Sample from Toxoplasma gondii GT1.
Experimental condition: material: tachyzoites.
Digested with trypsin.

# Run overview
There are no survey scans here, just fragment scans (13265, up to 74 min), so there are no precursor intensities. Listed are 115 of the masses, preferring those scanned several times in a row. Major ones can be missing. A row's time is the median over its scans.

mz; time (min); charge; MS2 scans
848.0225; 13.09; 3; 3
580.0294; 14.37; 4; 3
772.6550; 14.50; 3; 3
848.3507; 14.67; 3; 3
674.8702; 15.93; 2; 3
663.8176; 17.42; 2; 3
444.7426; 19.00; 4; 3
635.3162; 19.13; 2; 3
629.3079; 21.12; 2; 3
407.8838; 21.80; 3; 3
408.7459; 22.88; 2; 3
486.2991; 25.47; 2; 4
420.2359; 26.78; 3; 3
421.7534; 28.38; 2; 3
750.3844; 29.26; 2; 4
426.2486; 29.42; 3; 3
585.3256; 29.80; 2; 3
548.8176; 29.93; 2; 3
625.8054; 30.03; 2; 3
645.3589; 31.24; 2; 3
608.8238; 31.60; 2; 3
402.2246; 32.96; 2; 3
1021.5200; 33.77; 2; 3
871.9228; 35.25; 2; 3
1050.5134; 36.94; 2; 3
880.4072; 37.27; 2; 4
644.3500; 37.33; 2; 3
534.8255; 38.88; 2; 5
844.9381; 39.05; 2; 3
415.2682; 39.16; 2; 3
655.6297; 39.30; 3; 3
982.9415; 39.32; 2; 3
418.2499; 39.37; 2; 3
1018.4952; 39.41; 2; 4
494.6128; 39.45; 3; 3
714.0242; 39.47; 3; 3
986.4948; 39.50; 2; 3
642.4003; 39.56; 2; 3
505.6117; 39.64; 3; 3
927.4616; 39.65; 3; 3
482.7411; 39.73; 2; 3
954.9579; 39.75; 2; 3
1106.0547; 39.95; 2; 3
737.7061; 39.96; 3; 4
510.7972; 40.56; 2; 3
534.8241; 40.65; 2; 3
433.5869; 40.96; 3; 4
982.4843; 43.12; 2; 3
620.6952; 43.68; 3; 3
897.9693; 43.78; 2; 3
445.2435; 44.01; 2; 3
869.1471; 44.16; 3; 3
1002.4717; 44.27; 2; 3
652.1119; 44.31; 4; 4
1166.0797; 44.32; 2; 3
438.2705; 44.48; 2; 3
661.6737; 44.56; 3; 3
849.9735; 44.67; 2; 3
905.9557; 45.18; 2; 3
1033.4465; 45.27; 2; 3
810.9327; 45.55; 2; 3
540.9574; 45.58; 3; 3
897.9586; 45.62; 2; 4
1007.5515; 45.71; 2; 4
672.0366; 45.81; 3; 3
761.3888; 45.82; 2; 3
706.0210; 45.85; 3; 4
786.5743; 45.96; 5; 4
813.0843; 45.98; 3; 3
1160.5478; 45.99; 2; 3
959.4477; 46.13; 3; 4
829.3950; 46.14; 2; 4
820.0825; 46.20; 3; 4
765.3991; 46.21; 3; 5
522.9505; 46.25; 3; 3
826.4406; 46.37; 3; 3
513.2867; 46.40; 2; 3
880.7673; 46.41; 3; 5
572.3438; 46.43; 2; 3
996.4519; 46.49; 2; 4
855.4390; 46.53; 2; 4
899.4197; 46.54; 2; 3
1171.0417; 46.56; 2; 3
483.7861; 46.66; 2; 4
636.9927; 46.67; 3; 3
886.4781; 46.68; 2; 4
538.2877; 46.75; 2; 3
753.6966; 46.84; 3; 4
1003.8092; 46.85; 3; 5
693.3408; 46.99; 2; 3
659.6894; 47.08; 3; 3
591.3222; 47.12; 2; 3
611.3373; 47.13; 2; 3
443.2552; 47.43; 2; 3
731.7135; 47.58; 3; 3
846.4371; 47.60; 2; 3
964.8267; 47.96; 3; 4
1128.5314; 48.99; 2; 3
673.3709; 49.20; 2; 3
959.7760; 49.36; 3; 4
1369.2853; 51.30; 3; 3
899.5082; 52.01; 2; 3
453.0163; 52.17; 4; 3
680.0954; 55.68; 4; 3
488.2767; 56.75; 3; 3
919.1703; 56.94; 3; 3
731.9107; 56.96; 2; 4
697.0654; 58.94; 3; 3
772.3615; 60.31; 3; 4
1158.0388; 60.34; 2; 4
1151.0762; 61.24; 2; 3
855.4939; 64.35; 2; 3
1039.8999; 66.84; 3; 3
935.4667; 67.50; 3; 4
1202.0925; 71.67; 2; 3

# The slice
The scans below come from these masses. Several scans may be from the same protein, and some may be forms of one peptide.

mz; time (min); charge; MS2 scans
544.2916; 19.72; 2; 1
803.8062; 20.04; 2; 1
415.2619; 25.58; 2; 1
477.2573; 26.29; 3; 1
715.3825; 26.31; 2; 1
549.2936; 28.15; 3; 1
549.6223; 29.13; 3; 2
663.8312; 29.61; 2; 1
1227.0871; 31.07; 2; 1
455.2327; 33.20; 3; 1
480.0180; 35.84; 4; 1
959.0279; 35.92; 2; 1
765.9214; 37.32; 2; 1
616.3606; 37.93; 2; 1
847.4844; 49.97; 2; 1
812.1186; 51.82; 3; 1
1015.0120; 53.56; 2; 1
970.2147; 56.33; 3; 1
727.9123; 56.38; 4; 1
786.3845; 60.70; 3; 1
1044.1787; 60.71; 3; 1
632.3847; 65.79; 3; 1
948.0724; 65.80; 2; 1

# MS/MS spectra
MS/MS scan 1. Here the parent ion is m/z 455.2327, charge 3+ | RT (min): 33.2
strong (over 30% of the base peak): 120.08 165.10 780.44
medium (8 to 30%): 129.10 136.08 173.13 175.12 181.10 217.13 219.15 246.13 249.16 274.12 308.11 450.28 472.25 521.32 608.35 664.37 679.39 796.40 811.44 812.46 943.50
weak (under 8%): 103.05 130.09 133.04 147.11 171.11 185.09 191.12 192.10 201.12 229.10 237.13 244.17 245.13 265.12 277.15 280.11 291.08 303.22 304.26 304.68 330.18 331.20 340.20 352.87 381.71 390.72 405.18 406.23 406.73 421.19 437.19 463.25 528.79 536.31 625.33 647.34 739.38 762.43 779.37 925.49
Sequence: FC[+57.0215]LYTASAFKR
Posterior probability: 0.99
Fragment assignments: imm F at 120.08, y7 at 780.44, y5 at 608.35, imm Y at 136.08, internal C[+57.0215]L-28 at 246.13, y6 at 679.39, y8 at 943.50, internal LY-28 at 249.16, y1 at 175.12, b2 at 308.11, y4 at 521.32, y3-17^2 at 217.13, y3 at 450.28, y8^2 at 472.25, internal C[+57.0215]L at 274.12, y7^2 at 390.72, internal LY at 277.15, internal YT-28 at 237.13, b3 at 421.19, imm C(cam) at 133.04, a2 at 280.11, y8-18^2 at 463.25, y5^2 at 304.68, internal C[+57.0215]LY at 437.19, internal YT at 265.12, y9^2 at 528.79, y2 at 303.22, y6^2 at 340.20, y8-18 at 925.49, y7-18 at 762.43, y9^3 at 352.87, y7-18^2 at 381.71

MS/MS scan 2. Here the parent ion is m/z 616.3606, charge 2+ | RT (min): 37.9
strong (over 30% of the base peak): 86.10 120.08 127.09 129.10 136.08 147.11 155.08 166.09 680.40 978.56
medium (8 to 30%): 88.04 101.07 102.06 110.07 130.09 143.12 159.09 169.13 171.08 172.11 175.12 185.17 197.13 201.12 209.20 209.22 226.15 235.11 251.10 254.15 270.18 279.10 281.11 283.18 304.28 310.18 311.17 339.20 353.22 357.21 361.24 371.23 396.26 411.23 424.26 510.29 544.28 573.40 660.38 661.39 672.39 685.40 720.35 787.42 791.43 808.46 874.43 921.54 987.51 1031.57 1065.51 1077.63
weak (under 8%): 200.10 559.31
Sequence: GPVGLQGLVTYK
Posterior probability: 0.99
Fragment assignments: b2 at 155.08, imm L/I at 86.10, y9 at 978.56, imm Y at 136.08, a2 at 127.09, y1 at 147.11, y1-18 at 129.10, y6 at 680.40, y7 at 808.46, y3 at 411.23, a5 at 396.26, a3 at 226.15, y10 at 1077.63, imm Q at 101.07, y7-17 at 791.43, b3 at 254.15, y4 at 510.29, internal PV-28 at 169.13, y8 at 921.54, y1-17 at 130.09, y2 at 310.18, b4 at 311.17, b5 at 424.26, internal VGL at 270.18, internal PV at 197.13, internal VT at 201.12, a4 at 283.18
Looks chimeric with: KLESTIDYDF, charge 2, m/z 615.80; its peaks: y1 at 166.09, y2 at 281.11, b3 at 371.23, b5 at 559.31, b6 at 672.39, b7 at 787.42, b9 at 1065.51

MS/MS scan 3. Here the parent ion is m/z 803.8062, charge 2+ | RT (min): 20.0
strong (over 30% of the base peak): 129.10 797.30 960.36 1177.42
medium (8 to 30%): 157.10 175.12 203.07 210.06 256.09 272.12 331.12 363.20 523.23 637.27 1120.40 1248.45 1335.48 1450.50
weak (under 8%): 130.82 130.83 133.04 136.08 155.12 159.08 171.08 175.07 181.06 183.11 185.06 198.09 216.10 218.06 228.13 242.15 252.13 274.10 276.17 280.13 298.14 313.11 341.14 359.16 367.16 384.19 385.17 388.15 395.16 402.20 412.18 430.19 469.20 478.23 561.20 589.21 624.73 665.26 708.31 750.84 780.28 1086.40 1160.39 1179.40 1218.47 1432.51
Sequence: GVDSAGC[+57.0215]YC[+57.0215]NC[+57.0215]STR
Posterior probability: 0.99
Fragment assignments: y9 at 1177.42, y7 at 960.36, y6 at 797.30, a2 at 129.10, y8 at 1120.40, y10 at 1248.45, y5 at 637.27, b2 at 157.10, b3 at 272.12, y11 at 1335.48, y4 at 523.23, y3 at 363.20, y12 at 1450.50, y1 at 175.12, internal DSAG at 331.12, internal DSA-18 at 256.09, internal DS at 203.07, y2 at 276.17, b5-18 at 412.18, b4 at 359.16, b4-18 at 341.14, b5 at 430.19, a5 at 402.20, y9-17 at 1160.39, internal GC[+57.0215] at 218.06, internal DS-18 at 185.06, internal SA at 159.08, internal DSA at 274.10, y10^2 at 624.73, imm C(cam) at 133.04, internal DS-28 at 175.07, y6-17 at 780.28, imm Y at 136.08, internal SAG at 216.10, internal SAG-18 at 198.09, y9^2 at 589.21, b6-18 at 469.20

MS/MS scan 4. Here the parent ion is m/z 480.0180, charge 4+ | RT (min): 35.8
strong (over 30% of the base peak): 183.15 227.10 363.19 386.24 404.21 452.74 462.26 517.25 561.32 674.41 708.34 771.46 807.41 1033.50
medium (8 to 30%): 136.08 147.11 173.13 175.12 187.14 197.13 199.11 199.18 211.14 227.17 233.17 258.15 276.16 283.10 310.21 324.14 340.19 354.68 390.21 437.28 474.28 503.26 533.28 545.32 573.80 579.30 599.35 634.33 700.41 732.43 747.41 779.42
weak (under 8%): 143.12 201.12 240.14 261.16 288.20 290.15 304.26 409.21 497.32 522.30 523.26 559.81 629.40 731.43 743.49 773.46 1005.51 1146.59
Sequence: GHRIDEVPELPLVVSEK
Posterior probability: 0.99
Fragment assignments: b7 at 807.41, y5 at 561.32, internal PE at 227.10, y3 at 363.19, y4 at 462.26, y7 at 771.46, b6 at 708.34, b9 at 1033.50, y6 at 674.41, b9^2 at 517.25, y7^2 at 386.24, b8^2 at 452.74, b7^2 at 404.21, internal LP-28 at 183.15, b10^2 at 573.80, internal LP at 211.14, y1 at 147.11, internal PE-28 at 199.11, y2-18 at 258.15, internal PEL at 340.19, internal PLV at 310.21, a7 at 779.42, b5 at 579.30, b6^2 at 354.68, internal VP at 197.13, y2 at 276.16, a9 at 1005.51, b5^2 at 290.15, b10 at 1146.59

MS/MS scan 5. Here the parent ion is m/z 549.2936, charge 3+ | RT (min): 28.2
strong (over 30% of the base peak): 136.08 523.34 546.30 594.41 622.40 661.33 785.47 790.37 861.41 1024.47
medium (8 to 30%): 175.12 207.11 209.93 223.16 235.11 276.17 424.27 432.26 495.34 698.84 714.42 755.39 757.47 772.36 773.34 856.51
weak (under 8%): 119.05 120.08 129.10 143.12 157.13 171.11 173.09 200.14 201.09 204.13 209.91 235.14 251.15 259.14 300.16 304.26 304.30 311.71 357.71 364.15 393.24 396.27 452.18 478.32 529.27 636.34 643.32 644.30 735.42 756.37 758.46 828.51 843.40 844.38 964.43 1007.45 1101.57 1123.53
Sequence: RGPLVVYAEDNGVTR
Posterior probability: 0.99
Fragment assignments: b6 at 622.40, imm Y at 136.08, b5 at 523.34, y8 at 861.41, y7 at 790.37, y6 at 661.33, y5 at 546.30, a6 at 594.41, y9 at 1024.47, b7 at 785.47, a5 at 495.34, b4 at 424.27, internal YA-28 at 207.11, y2 at 276.17, a7 at 757.47, y4 at 432.26, y1 at 175.12, y7-18 at 772.36, b8 at 856.51, y7-17 at 773.34, internal YA at 235.11, a8 at 828.51, internal AE at 201.09, a4 at 396.27, internal AE-28 at 173.09, b6^2 at 311.71, y6-17 at 644.30, y2-17 at 259.14, y8-17 at 844.38, y5-17 at 529.27, y10 at 1123.53, y6-18 at 643.32, internal YAE at 364.15, y8-18 at 843.40, b7^2 at 393.24

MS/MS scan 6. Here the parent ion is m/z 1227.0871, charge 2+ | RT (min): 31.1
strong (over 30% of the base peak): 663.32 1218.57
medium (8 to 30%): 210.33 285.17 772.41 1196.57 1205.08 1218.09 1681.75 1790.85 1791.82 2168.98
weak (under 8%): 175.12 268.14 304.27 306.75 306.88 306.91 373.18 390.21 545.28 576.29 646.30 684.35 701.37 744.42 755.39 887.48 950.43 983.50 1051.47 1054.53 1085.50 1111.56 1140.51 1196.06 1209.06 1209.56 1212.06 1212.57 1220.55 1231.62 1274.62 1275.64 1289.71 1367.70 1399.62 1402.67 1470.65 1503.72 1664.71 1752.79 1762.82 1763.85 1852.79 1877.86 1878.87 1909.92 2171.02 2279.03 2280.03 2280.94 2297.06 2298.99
Sequence: RQPYGVAPNAGYQTSAESWGTGR
Posterior probability: 0.99
Fragment assignments: parent-17^2 at 1218.57, y6 at 663.32, parent-18^2 at 1218.09, b17 at 1790.85, b7 at 772.41, y16 at 1681.75, y21 at 2168.98, b2 at 285.17, b6 at 701.37, y1 at 175.12, y22 at 2297.06, y22-17 at 2280.03, y17 at 1752.79, a7 at 744.42, b10 at 1054.53, y4 at 390.21, b13 at 1402.67, y13 at 1399.62, b2-17 at 268.14, b11 at 1111.56, y5 at 576.29, b12 at 1274.62, b14 at 1503.72, b9 at 983.50, y10 at 1051.47, b7-17 at 755.39, b22 at 2279.03, b18+i at 1878.87, y6-17 at 646.30, y14 at 1470.65, b4 at 545.28, y16-17 at 1664.71, b6-17 at 684.35, y22-17^2 at 1140.51, b18 at 1877.86, y9 at 950.43, y4-17 at 373.18

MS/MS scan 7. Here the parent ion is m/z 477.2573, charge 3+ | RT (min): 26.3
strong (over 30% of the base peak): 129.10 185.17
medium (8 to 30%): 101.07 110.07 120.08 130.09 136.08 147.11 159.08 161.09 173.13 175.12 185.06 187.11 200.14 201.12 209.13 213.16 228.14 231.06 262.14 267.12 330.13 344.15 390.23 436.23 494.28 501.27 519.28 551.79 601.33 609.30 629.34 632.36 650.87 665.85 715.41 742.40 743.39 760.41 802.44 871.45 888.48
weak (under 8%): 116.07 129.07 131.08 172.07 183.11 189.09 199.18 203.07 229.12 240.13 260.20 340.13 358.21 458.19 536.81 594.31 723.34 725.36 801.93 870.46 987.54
Sequence: VIDDVQQLEKDK
Posterior probability: 0.99
Fragment assignments: a2 at 185.17, y1-18 at 129.10, y10^2 at 609.30, y1 at 147.11, y6 at 760.41, y7-17 at 871.45, y7 at 888.48, imm Q at 101.07, y6-17 at 743.39, y5 at 632.36, internal DD at 231.06, b2 at 213.16, y8^2 at 494.28, y4 at 519.28, y7-17^2 at 436.23, y2 at 262.14, y3 at 390.23, internal DDV at 330.13, y1-17 at 130.09, internal IDD at 344.15, internal VQ at 228.14, y11^2 at 665.85, internal ID-28 at 201.12, y9^2 at 551.79, y6-18 at 742.40, y3-17^2 at 187.11, internal VQ-28 at 200.14, y4-18 at 501.27, internal ID at 229.12, y7-18 at 870.46, internal DDVQ at 458.19, y8 at 987.54, internal DD-28 at 203.07

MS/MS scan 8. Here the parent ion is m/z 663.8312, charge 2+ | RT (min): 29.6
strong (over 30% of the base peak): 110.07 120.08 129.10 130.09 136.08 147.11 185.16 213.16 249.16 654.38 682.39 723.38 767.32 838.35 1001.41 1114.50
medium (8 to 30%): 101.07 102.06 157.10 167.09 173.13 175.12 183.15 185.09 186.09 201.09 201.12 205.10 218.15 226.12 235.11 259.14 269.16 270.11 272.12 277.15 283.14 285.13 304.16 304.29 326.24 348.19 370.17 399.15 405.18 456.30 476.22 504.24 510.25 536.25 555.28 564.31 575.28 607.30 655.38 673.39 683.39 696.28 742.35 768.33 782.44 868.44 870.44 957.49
Sequence: LVLYAAC[+57.0215]SC[+57.0215]AAK
Posterior probability: 0.99
Fragment assignments: b2 at 213.16, a2 at 185.16, y8 at 838.35, y1-18 at 129.10, y7 at 767.32, y9 at 1001.41, imm Y at 136.08, y10 at 1114.50, y1 at 147.11, y1-17 at 130.09, y6 at 696.28, b3 at 326.24, y2 at 218.15, internal LYA at 348.19, y5 at 536.25, y2-17 at 201.12

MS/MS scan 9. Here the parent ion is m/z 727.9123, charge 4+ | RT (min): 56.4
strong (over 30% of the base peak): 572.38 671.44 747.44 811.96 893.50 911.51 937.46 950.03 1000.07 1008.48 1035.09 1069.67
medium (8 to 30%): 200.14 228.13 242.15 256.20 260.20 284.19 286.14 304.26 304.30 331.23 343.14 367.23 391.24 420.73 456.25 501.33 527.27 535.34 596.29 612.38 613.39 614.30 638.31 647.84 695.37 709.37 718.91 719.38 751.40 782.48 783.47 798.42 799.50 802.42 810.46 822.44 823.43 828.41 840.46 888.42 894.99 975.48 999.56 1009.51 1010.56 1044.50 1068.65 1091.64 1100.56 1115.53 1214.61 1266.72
Sequence: LSC[+57.0215]PIGVIAVIYEARPEAAVQVAGLALK
Posterior probability: 0.90
Fragment assignments: y17^2 at 893.50, y18^2 at 950.03, y6 at 572.38, y7 at 671.44, y16^2 at 811.96, y20^2 at 1035.09, b9 at 911.51, y15^2 at 747.44, y5 at 501.33, y8 at 799.50, y19^2 at 999.56, b8-18 at 822.44, y3 at 331.23, b7-18 at 709.37, b3-18 at 343.14, internal PIGV at 367.23, y2 at 260.20, b8 at 840.46, internal VQ at 228.13, internal VIA at 284.19, b10 at 1010.56, y8-17 at 782.48, internal AAV at 242.15, internal VQ-28 at 200.14, y13 at 1266.72, y21^2 at 1091.64

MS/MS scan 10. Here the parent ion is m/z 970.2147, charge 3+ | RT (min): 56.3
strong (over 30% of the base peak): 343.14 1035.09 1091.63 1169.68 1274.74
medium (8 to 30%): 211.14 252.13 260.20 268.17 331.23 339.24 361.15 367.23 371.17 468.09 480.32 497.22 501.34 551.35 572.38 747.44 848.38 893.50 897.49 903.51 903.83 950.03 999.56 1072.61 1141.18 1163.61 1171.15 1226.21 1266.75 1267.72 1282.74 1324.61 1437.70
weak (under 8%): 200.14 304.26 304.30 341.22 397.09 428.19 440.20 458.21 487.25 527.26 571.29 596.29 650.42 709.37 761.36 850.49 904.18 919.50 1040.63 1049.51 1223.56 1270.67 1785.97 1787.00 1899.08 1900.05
Same neutral mass as scan 9, in a different charge state and at about the same time. The peaks in common include that scan's y5, y6, y15^2, y17^2, y18^2, y19^2, y20^2 and y21^2.
Sequence: LSC[+57.0215]PIGVIAVIYEARPEAAVQVAGLALK
Posterior probability: 0.99
Fragment assignments: y25^2 at 1274.74, y12 at 1169.68, y21^2 at 1091.63, b3-18 at 343.14, y20^2 at 1035.09, y18^2 at 950.03, internal C[+57.0215]PI at 371.17, y19^2 at 999.56, internal PIGV at 367.23, y26^3 at 903.51, y22^2 at 1141.18, y5 at 501.34, y3 at 331.23, b3 at 361.15, y13 at 1266.75, y24^2 at 1226.21, internal PIG at 268.17, y17^2 at 893.50, internal PIGVI at 480.32, internal PI at 211.14, y2 at 260.20, internal PIGVIA at 551.35, y6 at 572.38, y15^2 at 747.44, b4 at 458.21, b7-18 at 709.37, y11 at 1040.63, b5 at 571.29, b4-18 at 440.20, internal GVIA at 341.22, internal C[+57.0215]PIG at 428.19, y17 at 1785.97, y18 at 1899.08

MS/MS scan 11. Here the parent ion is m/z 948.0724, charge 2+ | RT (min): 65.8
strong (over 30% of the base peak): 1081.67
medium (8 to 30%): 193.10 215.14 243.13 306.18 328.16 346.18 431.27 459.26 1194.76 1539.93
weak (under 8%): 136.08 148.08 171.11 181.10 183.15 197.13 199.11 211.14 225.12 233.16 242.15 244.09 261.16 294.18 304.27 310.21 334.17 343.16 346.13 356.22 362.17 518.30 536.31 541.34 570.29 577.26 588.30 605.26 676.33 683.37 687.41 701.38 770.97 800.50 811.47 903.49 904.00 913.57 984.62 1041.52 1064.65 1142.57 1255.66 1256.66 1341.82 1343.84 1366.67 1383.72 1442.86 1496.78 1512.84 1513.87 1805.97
Sequence: EILPTFLPAIISQLALR
Posterior probability: 0.99
Fragment assignments: y10 at 1081.67, y14 at 1539.93, internal PTF at 346.18, y11 at 1194.76, b2 at 243.13, internal PTF-18 at 328.16, a2 at 215.14, internal LPTF at 459.26, y7 at 800.50, y12 at 1341.82, b6 at 701.38, internal PT at 199.11, internal PT-18 at 181.10, y6 at 687.41, y13 at 1442.86, internal LP at 211.14, b6-18 at 683.37, y8 at 913.57, y9 at 984.62, internal FL at 261.16, internal PT-28 at 171.11, internal LP-28 at 183.15, internal QL at 242.15, b2-18 at 225.12, b3 at 356.22, y10^2 at 541.34, b5-18 at 536.31, y10-17 at 1064.65, internal FL-28 at 233.16

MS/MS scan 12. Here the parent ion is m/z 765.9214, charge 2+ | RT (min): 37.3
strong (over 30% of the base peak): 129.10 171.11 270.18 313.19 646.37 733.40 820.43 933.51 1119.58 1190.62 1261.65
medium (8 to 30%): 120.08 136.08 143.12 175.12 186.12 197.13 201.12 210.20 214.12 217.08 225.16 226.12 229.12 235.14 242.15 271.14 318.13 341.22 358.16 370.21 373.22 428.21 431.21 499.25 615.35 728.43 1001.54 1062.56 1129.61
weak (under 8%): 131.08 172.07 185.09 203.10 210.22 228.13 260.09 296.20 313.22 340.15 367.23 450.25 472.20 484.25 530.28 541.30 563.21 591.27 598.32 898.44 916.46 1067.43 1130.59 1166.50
Sequence: VAVAAGELSSPVFQR
Posterior probability: 0.99
Fragment assignments: y10 at 1119.58, y7 at 820.43, y11 at 1190.62, y8 at 933.51, b2 at 171.11, y12 at 1261.65, internal AVAA at 313.19, y5 at 646.37, y6 at 733.40, b3 at 270.18, internal AVA at 242.15, y9 at 1062.56, b4 at 341.22, a2 at 143.12, y1 at 175.12, imm F at 120.08, internal PV at 197.13, internal LS at 201.12, b7 at 598.32, internal SP at 185.09, y3 at 450.25, a4 at 313.22

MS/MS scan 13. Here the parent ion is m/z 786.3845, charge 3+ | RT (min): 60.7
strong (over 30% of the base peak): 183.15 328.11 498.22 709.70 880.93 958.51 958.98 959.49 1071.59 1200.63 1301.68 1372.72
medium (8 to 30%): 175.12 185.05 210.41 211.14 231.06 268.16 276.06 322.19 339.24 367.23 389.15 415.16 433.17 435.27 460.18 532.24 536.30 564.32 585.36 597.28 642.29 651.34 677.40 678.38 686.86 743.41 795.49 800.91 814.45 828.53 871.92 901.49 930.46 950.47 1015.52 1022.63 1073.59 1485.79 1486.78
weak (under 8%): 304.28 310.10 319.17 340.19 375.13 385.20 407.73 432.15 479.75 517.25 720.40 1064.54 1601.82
Sequence: DDPLGVC[+57.0215]DLATELGSHLELFR
Posterior probability: 0.99
Fragment assignments: y8 at 958.51, internal PL-28 at 183.15, y11 at 1301.68, y9 at 1071.59, y17^2 at 958.98, y12 at 1372.72, b3 at 328.11, y15^2 at 880.93, y19^3 at 709.70, y10 at 1200.63, b5 at 498.22, internal C[+57.0215]D at 276.06, internal C[+57.0215]DL at 389.15, internal PLG at 268.16, internal PL at 211.14, y7 at 901.49, y4 at 564.32, y6 at 814.45, y5 at 677.40, b6 at 597.28, y3 at 435.27, y1 at 175.12, y11^2 at 651.34, y12^2 at 686.86, y18^2 at 1015.52, y13^2 at 743.41, internal C[+57.0215]DLA at 460.18, y2 at 322.19, y9^2 at 536.30, y17-17^2 at 950.47, internal PLGV at 367.23, b2 at 231.06, y13 at 1485.79, internal PLGVC[+57.0215]D at 642.29, y14^2 at 800.91, y16^2 at 930.46, y15-18^2 at 871.92, b3-18 at 310.10, internal VC[+57.0215]D at 375.13, y6^2 at 407.73, internal GVC[+57.0215]D at 432.15, y8^2 at 479.75

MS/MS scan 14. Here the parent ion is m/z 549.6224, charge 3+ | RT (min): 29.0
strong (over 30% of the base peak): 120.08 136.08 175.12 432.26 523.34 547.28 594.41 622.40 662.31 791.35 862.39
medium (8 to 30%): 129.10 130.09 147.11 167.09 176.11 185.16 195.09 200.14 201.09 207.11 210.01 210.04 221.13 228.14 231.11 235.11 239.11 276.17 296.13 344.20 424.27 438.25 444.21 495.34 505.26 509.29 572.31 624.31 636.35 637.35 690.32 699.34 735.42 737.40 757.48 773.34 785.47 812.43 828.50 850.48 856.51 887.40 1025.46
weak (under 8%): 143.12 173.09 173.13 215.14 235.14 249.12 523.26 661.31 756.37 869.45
Relative to scan 5, this peptide measures about 0.99 Da heavier. Recurring here: that scan's b4, b5, b6, b7, b8, y1, y2 and y4. Shifted by that mass: scan 5's y5 to 547.28, y6 to 662.31, y7 to 791.35, y8 to 862.39, y9 to 1025.46.
Sequence: RGPLVVYAEDN[+0.9840]GVTR
Posterior probability: 0.99
Fragment assignments: imm Y at 136.08, b6 at 622.40, b5 at 523.34, y8 at 862.39, y4 at 432.26, y7 at 791.35, y6 at 662.31, y5 at 547.28, a6 at 594.41, y1 at 175.12, b7 at 785.47, a5 at 495.34, y9 at 1025.46, b4 at 424.27, b8 at 856.51, internal YA-28 at 207.11, y2 at 276.17, y7-18 at 773.34, internal YA at 235.11, internal AE at 201.09, internal AE-28 at 173.09

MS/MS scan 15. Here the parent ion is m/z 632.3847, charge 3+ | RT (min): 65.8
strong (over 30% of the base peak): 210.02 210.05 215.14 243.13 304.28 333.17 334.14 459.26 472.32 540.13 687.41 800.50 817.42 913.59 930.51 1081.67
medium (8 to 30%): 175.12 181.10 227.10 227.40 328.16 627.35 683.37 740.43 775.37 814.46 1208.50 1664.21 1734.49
The same neutral mass as scan 11, in a different charge state and at about the same time. The peaks in common include scan 11's b2, y6, y7, y8 and y10.
Sequence: EILPTFLPAIISQLALR
Posterior probability: 0.90
Fragment assignments: y6 at 687.41, y10 at 1081.67, y7 at 800.50, a2 at 215.14, y4 at 472.32, b2 at 243.13, y8 at 913.59, internal LPTF at 459.26, b7 at 814.46, internal PTFLPA at 627.35, y1 at 175.12, b6-18 at 683.37

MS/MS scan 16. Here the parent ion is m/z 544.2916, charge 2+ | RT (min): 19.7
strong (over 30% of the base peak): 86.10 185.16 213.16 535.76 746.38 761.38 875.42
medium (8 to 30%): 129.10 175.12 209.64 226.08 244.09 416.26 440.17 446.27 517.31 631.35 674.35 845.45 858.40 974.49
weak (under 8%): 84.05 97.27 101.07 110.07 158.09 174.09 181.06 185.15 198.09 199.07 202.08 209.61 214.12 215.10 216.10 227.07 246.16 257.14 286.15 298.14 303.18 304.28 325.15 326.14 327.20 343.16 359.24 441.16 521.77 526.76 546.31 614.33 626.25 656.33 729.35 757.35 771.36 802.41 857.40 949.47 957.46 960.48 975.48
Sequence: IVNSEEIQR
Posterior probability: 0.99
Fragment assignments: a2 at 185.16, imm L/I at 86.10, y7 at 875.42, b2 at 213.16, y6 at 761.38, y1 at 175.12, y7-17 at 858.40, y5 at 674.35, y3 at 416.26, y8 at 974.49, imm Q at 101.07, imm E-18 at 84.05, b3 at 327.20, y2-17 at 286.15, internal VN at 214.12, y2 at 303.18, internal NS at 202.08, y5-18 at 656.33, y8-17 at 957.46, y1-17 at 158.09, internal NS-28 at 174.09
Looks chimeric with: QDVDNASLAR, charge 2, m/z 544.77; its peaks: b2 at 244.09, y2 at 246.16, b3 at 343.16, y3 at 359.24, y4 at 446.27, y5 at 517.31, y6 at 631.35, y7 at 746.38, y8 at 845.45, y9 at 960.48

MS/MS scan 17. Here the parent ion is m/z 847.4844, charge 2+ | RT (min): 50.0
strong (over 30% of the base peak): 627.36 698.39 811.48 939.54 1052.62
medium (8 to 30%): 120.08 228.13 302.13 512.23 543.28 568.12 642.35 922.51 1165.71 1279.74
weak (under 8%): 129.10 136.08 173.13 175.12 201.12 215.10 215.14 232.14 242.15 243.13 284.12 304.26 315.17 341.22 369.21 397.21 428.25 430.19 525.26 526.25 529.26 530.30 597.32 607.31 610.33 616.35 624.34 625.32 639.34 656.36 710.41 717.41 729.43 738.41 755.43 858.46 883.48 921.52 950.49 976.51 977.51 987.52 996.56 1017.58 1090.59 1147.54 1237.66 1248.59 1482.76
Sequence: VDSLNLLQLAPGGALGR
Posterior probability: 0.99
Fragment assignments: y7 at 627.36, y8 at 698.39, y10 at 939.54, y11 at 1052.62, y9 at 811.48, y12 at 1165.71, y13 at 1279.74, y10-17 at 922.51, b6 at 642.35, b5-17 at 512.23, internal LN at 228.13, b3 at 302.13, internal LNL at 341.22, b3-18 at 284.12, b6-17 at 625.32, y1 at 175.12, internal SLN at 315.17, internal SLNL at 428.25, internal DSLN at 430.19, y7-17 at 610.33, internal SL at 201.12, b5 at 529.26, b2 at 215.10, y2 at 232.14, internal SL-28 at 173.13, b7-17 at 738.41, b7 at 755.43, b4-18 at 397.21, b6-18 at 624.34, internal LQ at 242.15, b9 at 996.56, y6 at 530.30, b8 at 883.48

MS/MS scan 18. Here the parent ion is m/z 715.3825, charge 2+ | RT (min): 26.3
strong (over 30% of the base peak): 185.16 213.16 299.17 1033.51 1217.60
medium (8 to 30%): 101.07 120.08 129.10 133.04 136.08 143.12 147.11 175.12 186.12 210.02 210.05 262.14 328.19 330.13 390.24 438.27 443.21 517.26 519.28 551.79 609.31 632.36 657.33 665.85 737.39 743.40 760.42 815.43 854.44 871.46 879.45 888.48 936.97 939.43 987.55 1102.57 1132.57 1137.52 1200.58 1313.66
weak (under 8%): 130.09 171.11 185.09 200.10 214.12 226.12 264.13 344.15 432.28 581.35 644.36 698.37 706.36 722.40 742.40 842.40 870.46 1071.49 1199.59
Same neutral mass as scan 7, at another charge and at about the same time. Recurring here: that scan's y4, y5, y6, y7, y8, y9^2, y10^2 and y11^2.
Sequence: VIDDVQQLEKDK
Posterior probability: 0.99
Fragment assignments: a2 at 185.16, y10 at 1217.60, b2 at 213.16, imm Q at 101.07, b4 at 443.21, y10^2 at 609.31, y7 at 888.48, y11^2 at 665.85, y1-18 at 129.10, y8 at 987.55, y4 at 519.28, y9 at 1102.57, y2 at 262.14, y6 at 760.42, y5 at 632.36, y3 at 390.24, y11-17^2 at 657.33, y6-17 at 743.40, y11-17 at 1313.66, y1 at 147.11, b3 at 328.19, y9^2 at 551.79, y10-17 at 1200.58, internal DDV at 330.13, y1-17 at 130.09, internal IDD at 344.15, y10-18 at 1199.59, y7-18 at 870.46

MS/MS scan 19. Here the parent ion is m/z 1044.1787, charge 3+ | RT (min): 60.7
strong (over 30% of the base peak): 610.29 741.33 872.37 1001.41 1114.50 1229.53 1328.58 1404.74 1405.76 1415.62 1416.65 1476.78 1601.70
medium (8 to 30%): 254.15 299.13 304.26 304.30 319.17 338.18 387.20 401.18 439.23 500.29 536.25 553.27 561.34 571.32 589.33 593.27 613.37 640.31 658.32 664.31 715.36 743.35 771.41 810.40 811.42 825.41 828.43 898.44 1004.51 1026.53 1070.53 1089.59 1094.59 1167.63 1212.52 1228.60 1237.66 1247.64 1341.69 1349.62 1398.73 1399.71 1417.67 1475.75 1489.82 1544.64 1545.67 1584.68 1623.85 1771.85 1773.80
Sequence: ASLFGLLSGGTGQGLGIGESVDLEMMGNTYR
Posterior probability: 0.90
Fragment assignments: y10 at 1229.53, y5 at 610.29, y7 at 872.37, y8 at 1001.41, y6 at 741.33, y14 at 1601.70, y9 at 1114.50, y12 at 1415.62, y11 at 1328.58, y4 at 553.27, y2 at 338.18, b3-18 at 254.15, b6 at 589.33, y3 at 439.23, y5-17 at 593.27, b6-18 at 571.32, y14-17 at 1584.68, b16-18 at 1398.73, y13 at 1544.64, y10-17 at 1212.52, b16-17 at 1399.71, y4-17 at 536.25, a6 at 561.34, b15-18 at 1341.69

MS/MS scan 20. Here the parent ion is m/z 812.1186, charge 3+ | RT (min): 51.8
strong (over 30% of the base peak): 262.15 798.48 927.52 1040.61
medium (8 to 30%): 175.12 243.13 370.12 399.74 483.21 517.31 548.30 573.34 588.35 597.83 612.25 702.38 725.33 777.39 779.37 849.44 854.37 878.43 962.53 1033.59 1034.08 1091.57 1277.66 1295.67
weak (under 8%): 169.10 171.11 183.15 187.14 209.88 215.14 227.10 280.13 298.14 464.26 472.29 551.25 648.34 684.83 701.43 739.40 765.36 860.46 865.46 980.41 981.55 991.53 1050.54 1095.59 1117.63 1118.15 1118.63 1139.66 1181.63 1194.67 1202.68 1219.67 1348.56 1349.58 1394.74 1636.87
Sequence: EAPAPLRFEGLNVLEPLAATGLR
Posterior probability: 0.99
Fragment assignments: y8 at 798.48, y9 at 927.52, y10 at 1040.61, y6 at 588.35, y1 at 175.12, y8^2 at 399.74, b12 at 1295.67, y19^2 at 1033.59, y5 at 517.31, internal LE at 243.13, b12-18 at 1277.66, internal AP at 169.10, b11 at 1181.63, internal LE-28 at 215.14, b3 at 298.14, b10-18 at 1050.54, y7 at 701.43, b8-17 at 865.46, b13 at 1394.74, b15 at 1636.87, internal GL at 171.11, y21^2 at 1117.63, b12^2 at 648.34, internal EP at 227.10, b3-18 at 280.13

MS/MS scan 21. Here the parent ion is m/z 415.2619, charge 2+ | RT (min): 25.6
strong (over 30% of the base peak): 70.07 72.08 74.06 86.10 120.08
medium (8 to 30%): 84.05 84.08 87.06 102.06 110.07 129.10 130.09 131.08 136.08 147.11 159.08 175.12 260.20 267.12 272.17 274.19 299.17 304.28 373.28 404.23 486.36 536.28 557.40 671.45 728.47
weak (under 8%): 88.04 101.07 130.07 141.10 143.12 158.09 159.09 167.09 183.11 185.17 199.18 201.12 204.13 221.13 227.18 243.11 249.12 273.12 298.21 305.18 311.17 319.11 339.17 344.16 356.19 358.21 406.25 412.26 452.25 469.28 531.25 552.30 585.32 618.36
Sequence: TGNALLLK
Posterior probability: 0.99
Fragment assignments: imm L/I at 86.10, a1 at 74.06, y1-18 at 129.10, b2 at 159.08, y1 at 147.11, imm K-17 at 84.08, a2 at 131.08, y2 at 260.20, imm N at 87.06, y3 at 373.28, y1-17 at 130.09, internal NAL at 299.17, y5 at 557.40, y7 at 728.47, y6 at 671.45, y4 at 486.36, internal GNAL at 356.19, internal GNA at 243.11, b3 at 273.12, internal ALL at 298.21, parent-18^2 at 406.25, b4 at 344.16, internal LL at 227.18, internal LL-28 at 199.18

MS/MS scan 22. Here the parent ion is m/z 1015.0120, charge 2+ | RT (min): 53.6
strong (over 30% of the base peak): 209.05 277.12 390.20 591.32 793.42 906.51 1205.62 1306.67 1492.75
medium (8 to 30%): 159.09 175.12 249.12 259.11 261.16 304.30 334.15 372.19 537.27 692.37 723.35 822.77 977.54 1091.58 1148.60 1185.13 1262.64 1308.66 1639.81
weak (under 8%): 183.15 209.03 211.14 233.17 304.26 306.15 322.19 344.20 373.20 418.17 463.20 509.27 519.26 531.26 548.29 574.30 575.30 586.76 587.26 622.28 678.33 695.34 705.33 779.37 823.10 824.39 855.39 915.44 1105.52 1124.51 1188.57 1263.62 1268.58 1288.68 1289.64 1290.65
Sequence: EFLFWTGGNAITTPATFR
Posterior probability: 0.99
Fragment assignments: y13 at 1306.67, y12 at 1205.62, y5 at 591.32, y14 at 1492.75, y7 at 793.42, b2 at 277.12, b3 at 390.20, y8 at 906.51, y11 at 1148.60, a2 at 249.12, y9 at 977.54, b3-18 at 372.19, y6 at 692.37, y15 at 1639.81, imm W at 159.09, y10 at 1091.58, internal FW at 334.15, y1 at 175.12, b4 at 537.27, internal FL at 261.16, b2-18 at 259.11, b5 at 723.35, b10-18 at 1105.52, y5-17 at 574.30, y2 at 322.19, y13-17+i at 1290.65, internal FL-28 at 233.17, a4 at 509.27, y13-18 at 1288.68, y13-17 at 1289.64, b6 at 824.39, b4-18 at 519.26, b5-18 at 705.33, internal LFWT at 548.29

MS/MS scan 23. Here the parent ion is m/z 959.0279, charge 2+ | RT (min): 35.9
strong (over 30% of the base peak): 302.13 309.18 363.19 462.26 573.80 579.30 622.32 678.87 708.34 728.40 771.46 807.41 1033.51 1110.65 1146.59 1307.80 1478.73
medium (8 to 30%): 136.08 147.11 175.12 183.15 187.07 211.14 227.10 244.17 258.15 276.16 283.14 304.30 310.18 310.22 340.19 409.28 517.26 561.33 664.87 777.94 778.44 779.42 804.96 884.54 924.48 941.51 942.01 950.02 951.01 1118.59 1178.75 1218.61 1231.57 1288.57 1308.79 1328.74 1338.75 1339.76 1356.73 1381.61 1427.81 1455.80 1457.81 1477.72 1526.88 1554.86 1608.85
The same neutral mass as scan 4, at another charge and at about the same time. The peaks in common include scan 4's b10, b10^2, y1, y2, y3, y4, y5 and y7.
Sequence: GHRIDEVPELPLVVSEK
Posterior probability: 0.99
Fragment assignments: b10 at 1146.59, b7 at 807.41, y3 at 363.19, y7 at 771.46, b9 at 1033.51, y4 at 462.26, b11^2 at 622.32, b13^2 at 728.40, y10 at 1110.65, b10^2 at 573.80, b5 at 579.30, b12^2 at 678.87, b6 at 708.34, b14 at 1554.86, b13 at 1455.80, b12 at 1356.73, internal PE at 227.10, y5 at 561.33, internal LP at 211.14, y1 at 147.11, a13 at 1427.81, a10 at 1118.59, a14 at 1526.88, b9^2 at 517.26, parent-18^2 at 950.02, y2 at 276.16, internal LP-28 at 183.15, y2-18 at 258.15, b14^2+i at 778.44, a7 at 779.42, y8 at 884.54, internal PEL at 340.19, y12+i at 1339.76, a12 at 1328.74, b14^2 at 777.94, internal PLVV at 409.28, y12 at 1338.75

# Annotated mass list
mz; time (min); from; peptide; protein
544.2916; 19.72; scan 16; IVNSEEIQR; Ribosomal protein RPL4 (A0A125YTR1)
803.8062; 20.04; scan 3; GVDSAGC[+57.0215]YC[+57.0215]NC[+57.0215]STR; glutamate-5-semialdehyde dehydrogenase (A0A125YZ40)
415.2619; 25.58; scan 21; TGNALLLK; glutamate-5-semialdehyde dehydrogenase (A0A125YZ40)
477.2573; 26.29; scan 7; VIDDVQQLEKDK; GRA1
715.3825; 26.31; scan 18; VIDDVQQLEKDK; GRA1
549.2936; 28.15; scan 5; RGPLVVYAEDNGVTR; Ribosomal protein RPL4 (A0A125YTR1)
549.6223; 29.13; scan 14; RGPLVVYAEDN[+0.9840]GVTR; Ribosomal protein RPL4 (A0A125YTR1)
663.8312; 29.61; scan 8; LVLYAAC[+57.0215]SC[+57.0215]AAK; tRNA (guanine(26)-N(2))-dimethyltransferase (S7UHU1)
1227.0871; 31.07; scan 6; RQPYGVAPNAGYQTSAESWGTGR; Ribosomal protein RPL4 (A0A125YTR1)
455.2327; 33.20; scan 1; FC[+57.0215]LYTASAFKR; Ribosomal protein RPL4 (A0A125YTR1)
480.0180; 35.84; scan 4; GHRIDEVPELPLVVSEK; Ribosomal protein RPL4 (A0A125YTR1)
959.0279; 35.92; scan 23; GHRIDEVPELPLVVSEK; Ribosomal protein RPL4 (A0A125YTR1)
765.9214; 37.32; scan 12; VAVAAGELSSPVFQR; glutamate-5-semialdehyde dehydrogenase (A0A125YZ40)
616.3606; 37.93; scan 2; GPVGLQGLVTYK; glutamate-5-semialdehyde dehydrogenase (A0A125YZ40)
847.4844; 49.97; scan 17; VDSLNLLQLAPGGALGR; Ribosomal protein RPL4 (A0A125YTR1)
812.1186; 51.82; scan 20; EAPAPLRFEGLNVLEPLAATGLR; tRNA (guanine(26)-N(2))-dimethyltransferase (S7UHU1)
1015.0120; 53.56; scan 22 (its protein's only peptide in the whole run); EFLFWTGGNAITTPATFR; SAG-related sequence SRS67 (S7W5K4) (rests on one peptide)
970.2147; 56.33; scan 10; LSC[+57.0215]PIGVIAVIYEARPEAAVQVAGLALK; glutamate-5-semialdehyde dehydrogenase (A0A125YZ40)
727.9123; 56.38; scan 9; LSC[+57.0215]PIGVIAVIYEARPEAAVQVAGLALK; glutamate-5-semialdehyde dehydrogenase (A0A125YZ40)
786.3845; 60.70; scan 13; DDPLGVC[+57.0215]DLATELGSHLELFR; glutamate-5-semialdehyde dehydrogenase (A0A125YZ40)
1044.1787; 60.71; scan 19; ASLFGLLSGGTGQGLGIGESVDLEMMGNTYR; GRA1
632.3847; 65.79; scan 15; EILPTFLPAIISQLALR; glutamate-5-semialdehyde dehydrogenase (A0A125YZ40)
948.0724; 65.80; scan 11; EILPTFLPAIISQLALR; glutamate-5-semialdehyde dehydrogenase (A0A125YZ40)

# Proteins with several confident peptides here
- Scans 1, 4, 5, 6, 14, 16, 17 and 23: 6 peptides of Ribosomal protein RPL4 (TGGT1_309120, A0A125YTR1). These scans cover residues 49-71, 141-157, 206-220, 233-260 and 295-303 of its 416 residues.
- Scans 2, 3, 9, 10, 11, 12, 13, 15 and 21: 7 peptides of glutamate-5-semialdehyde dehydrogenase (TGGT1_270550, A0A125YZ40). These scans cover residues 100-114, 136-192, 314-330, 416-429 and 453-464 of its 502 residues.
- Scans 7, 18 and 19: 2 peptides of Dense granule protein 1 (GRA1, P13403). These scans cover residues 39-69 and 164-175 of its 190 residues.
- Scans 8 and 20: 2 peptides of tRNA (guanine(26)-N(2))-dimethyltransferase (TGGT1_267480, S7UHU1). These scans cover residues 94-116 and 372-383 of its 697 residues.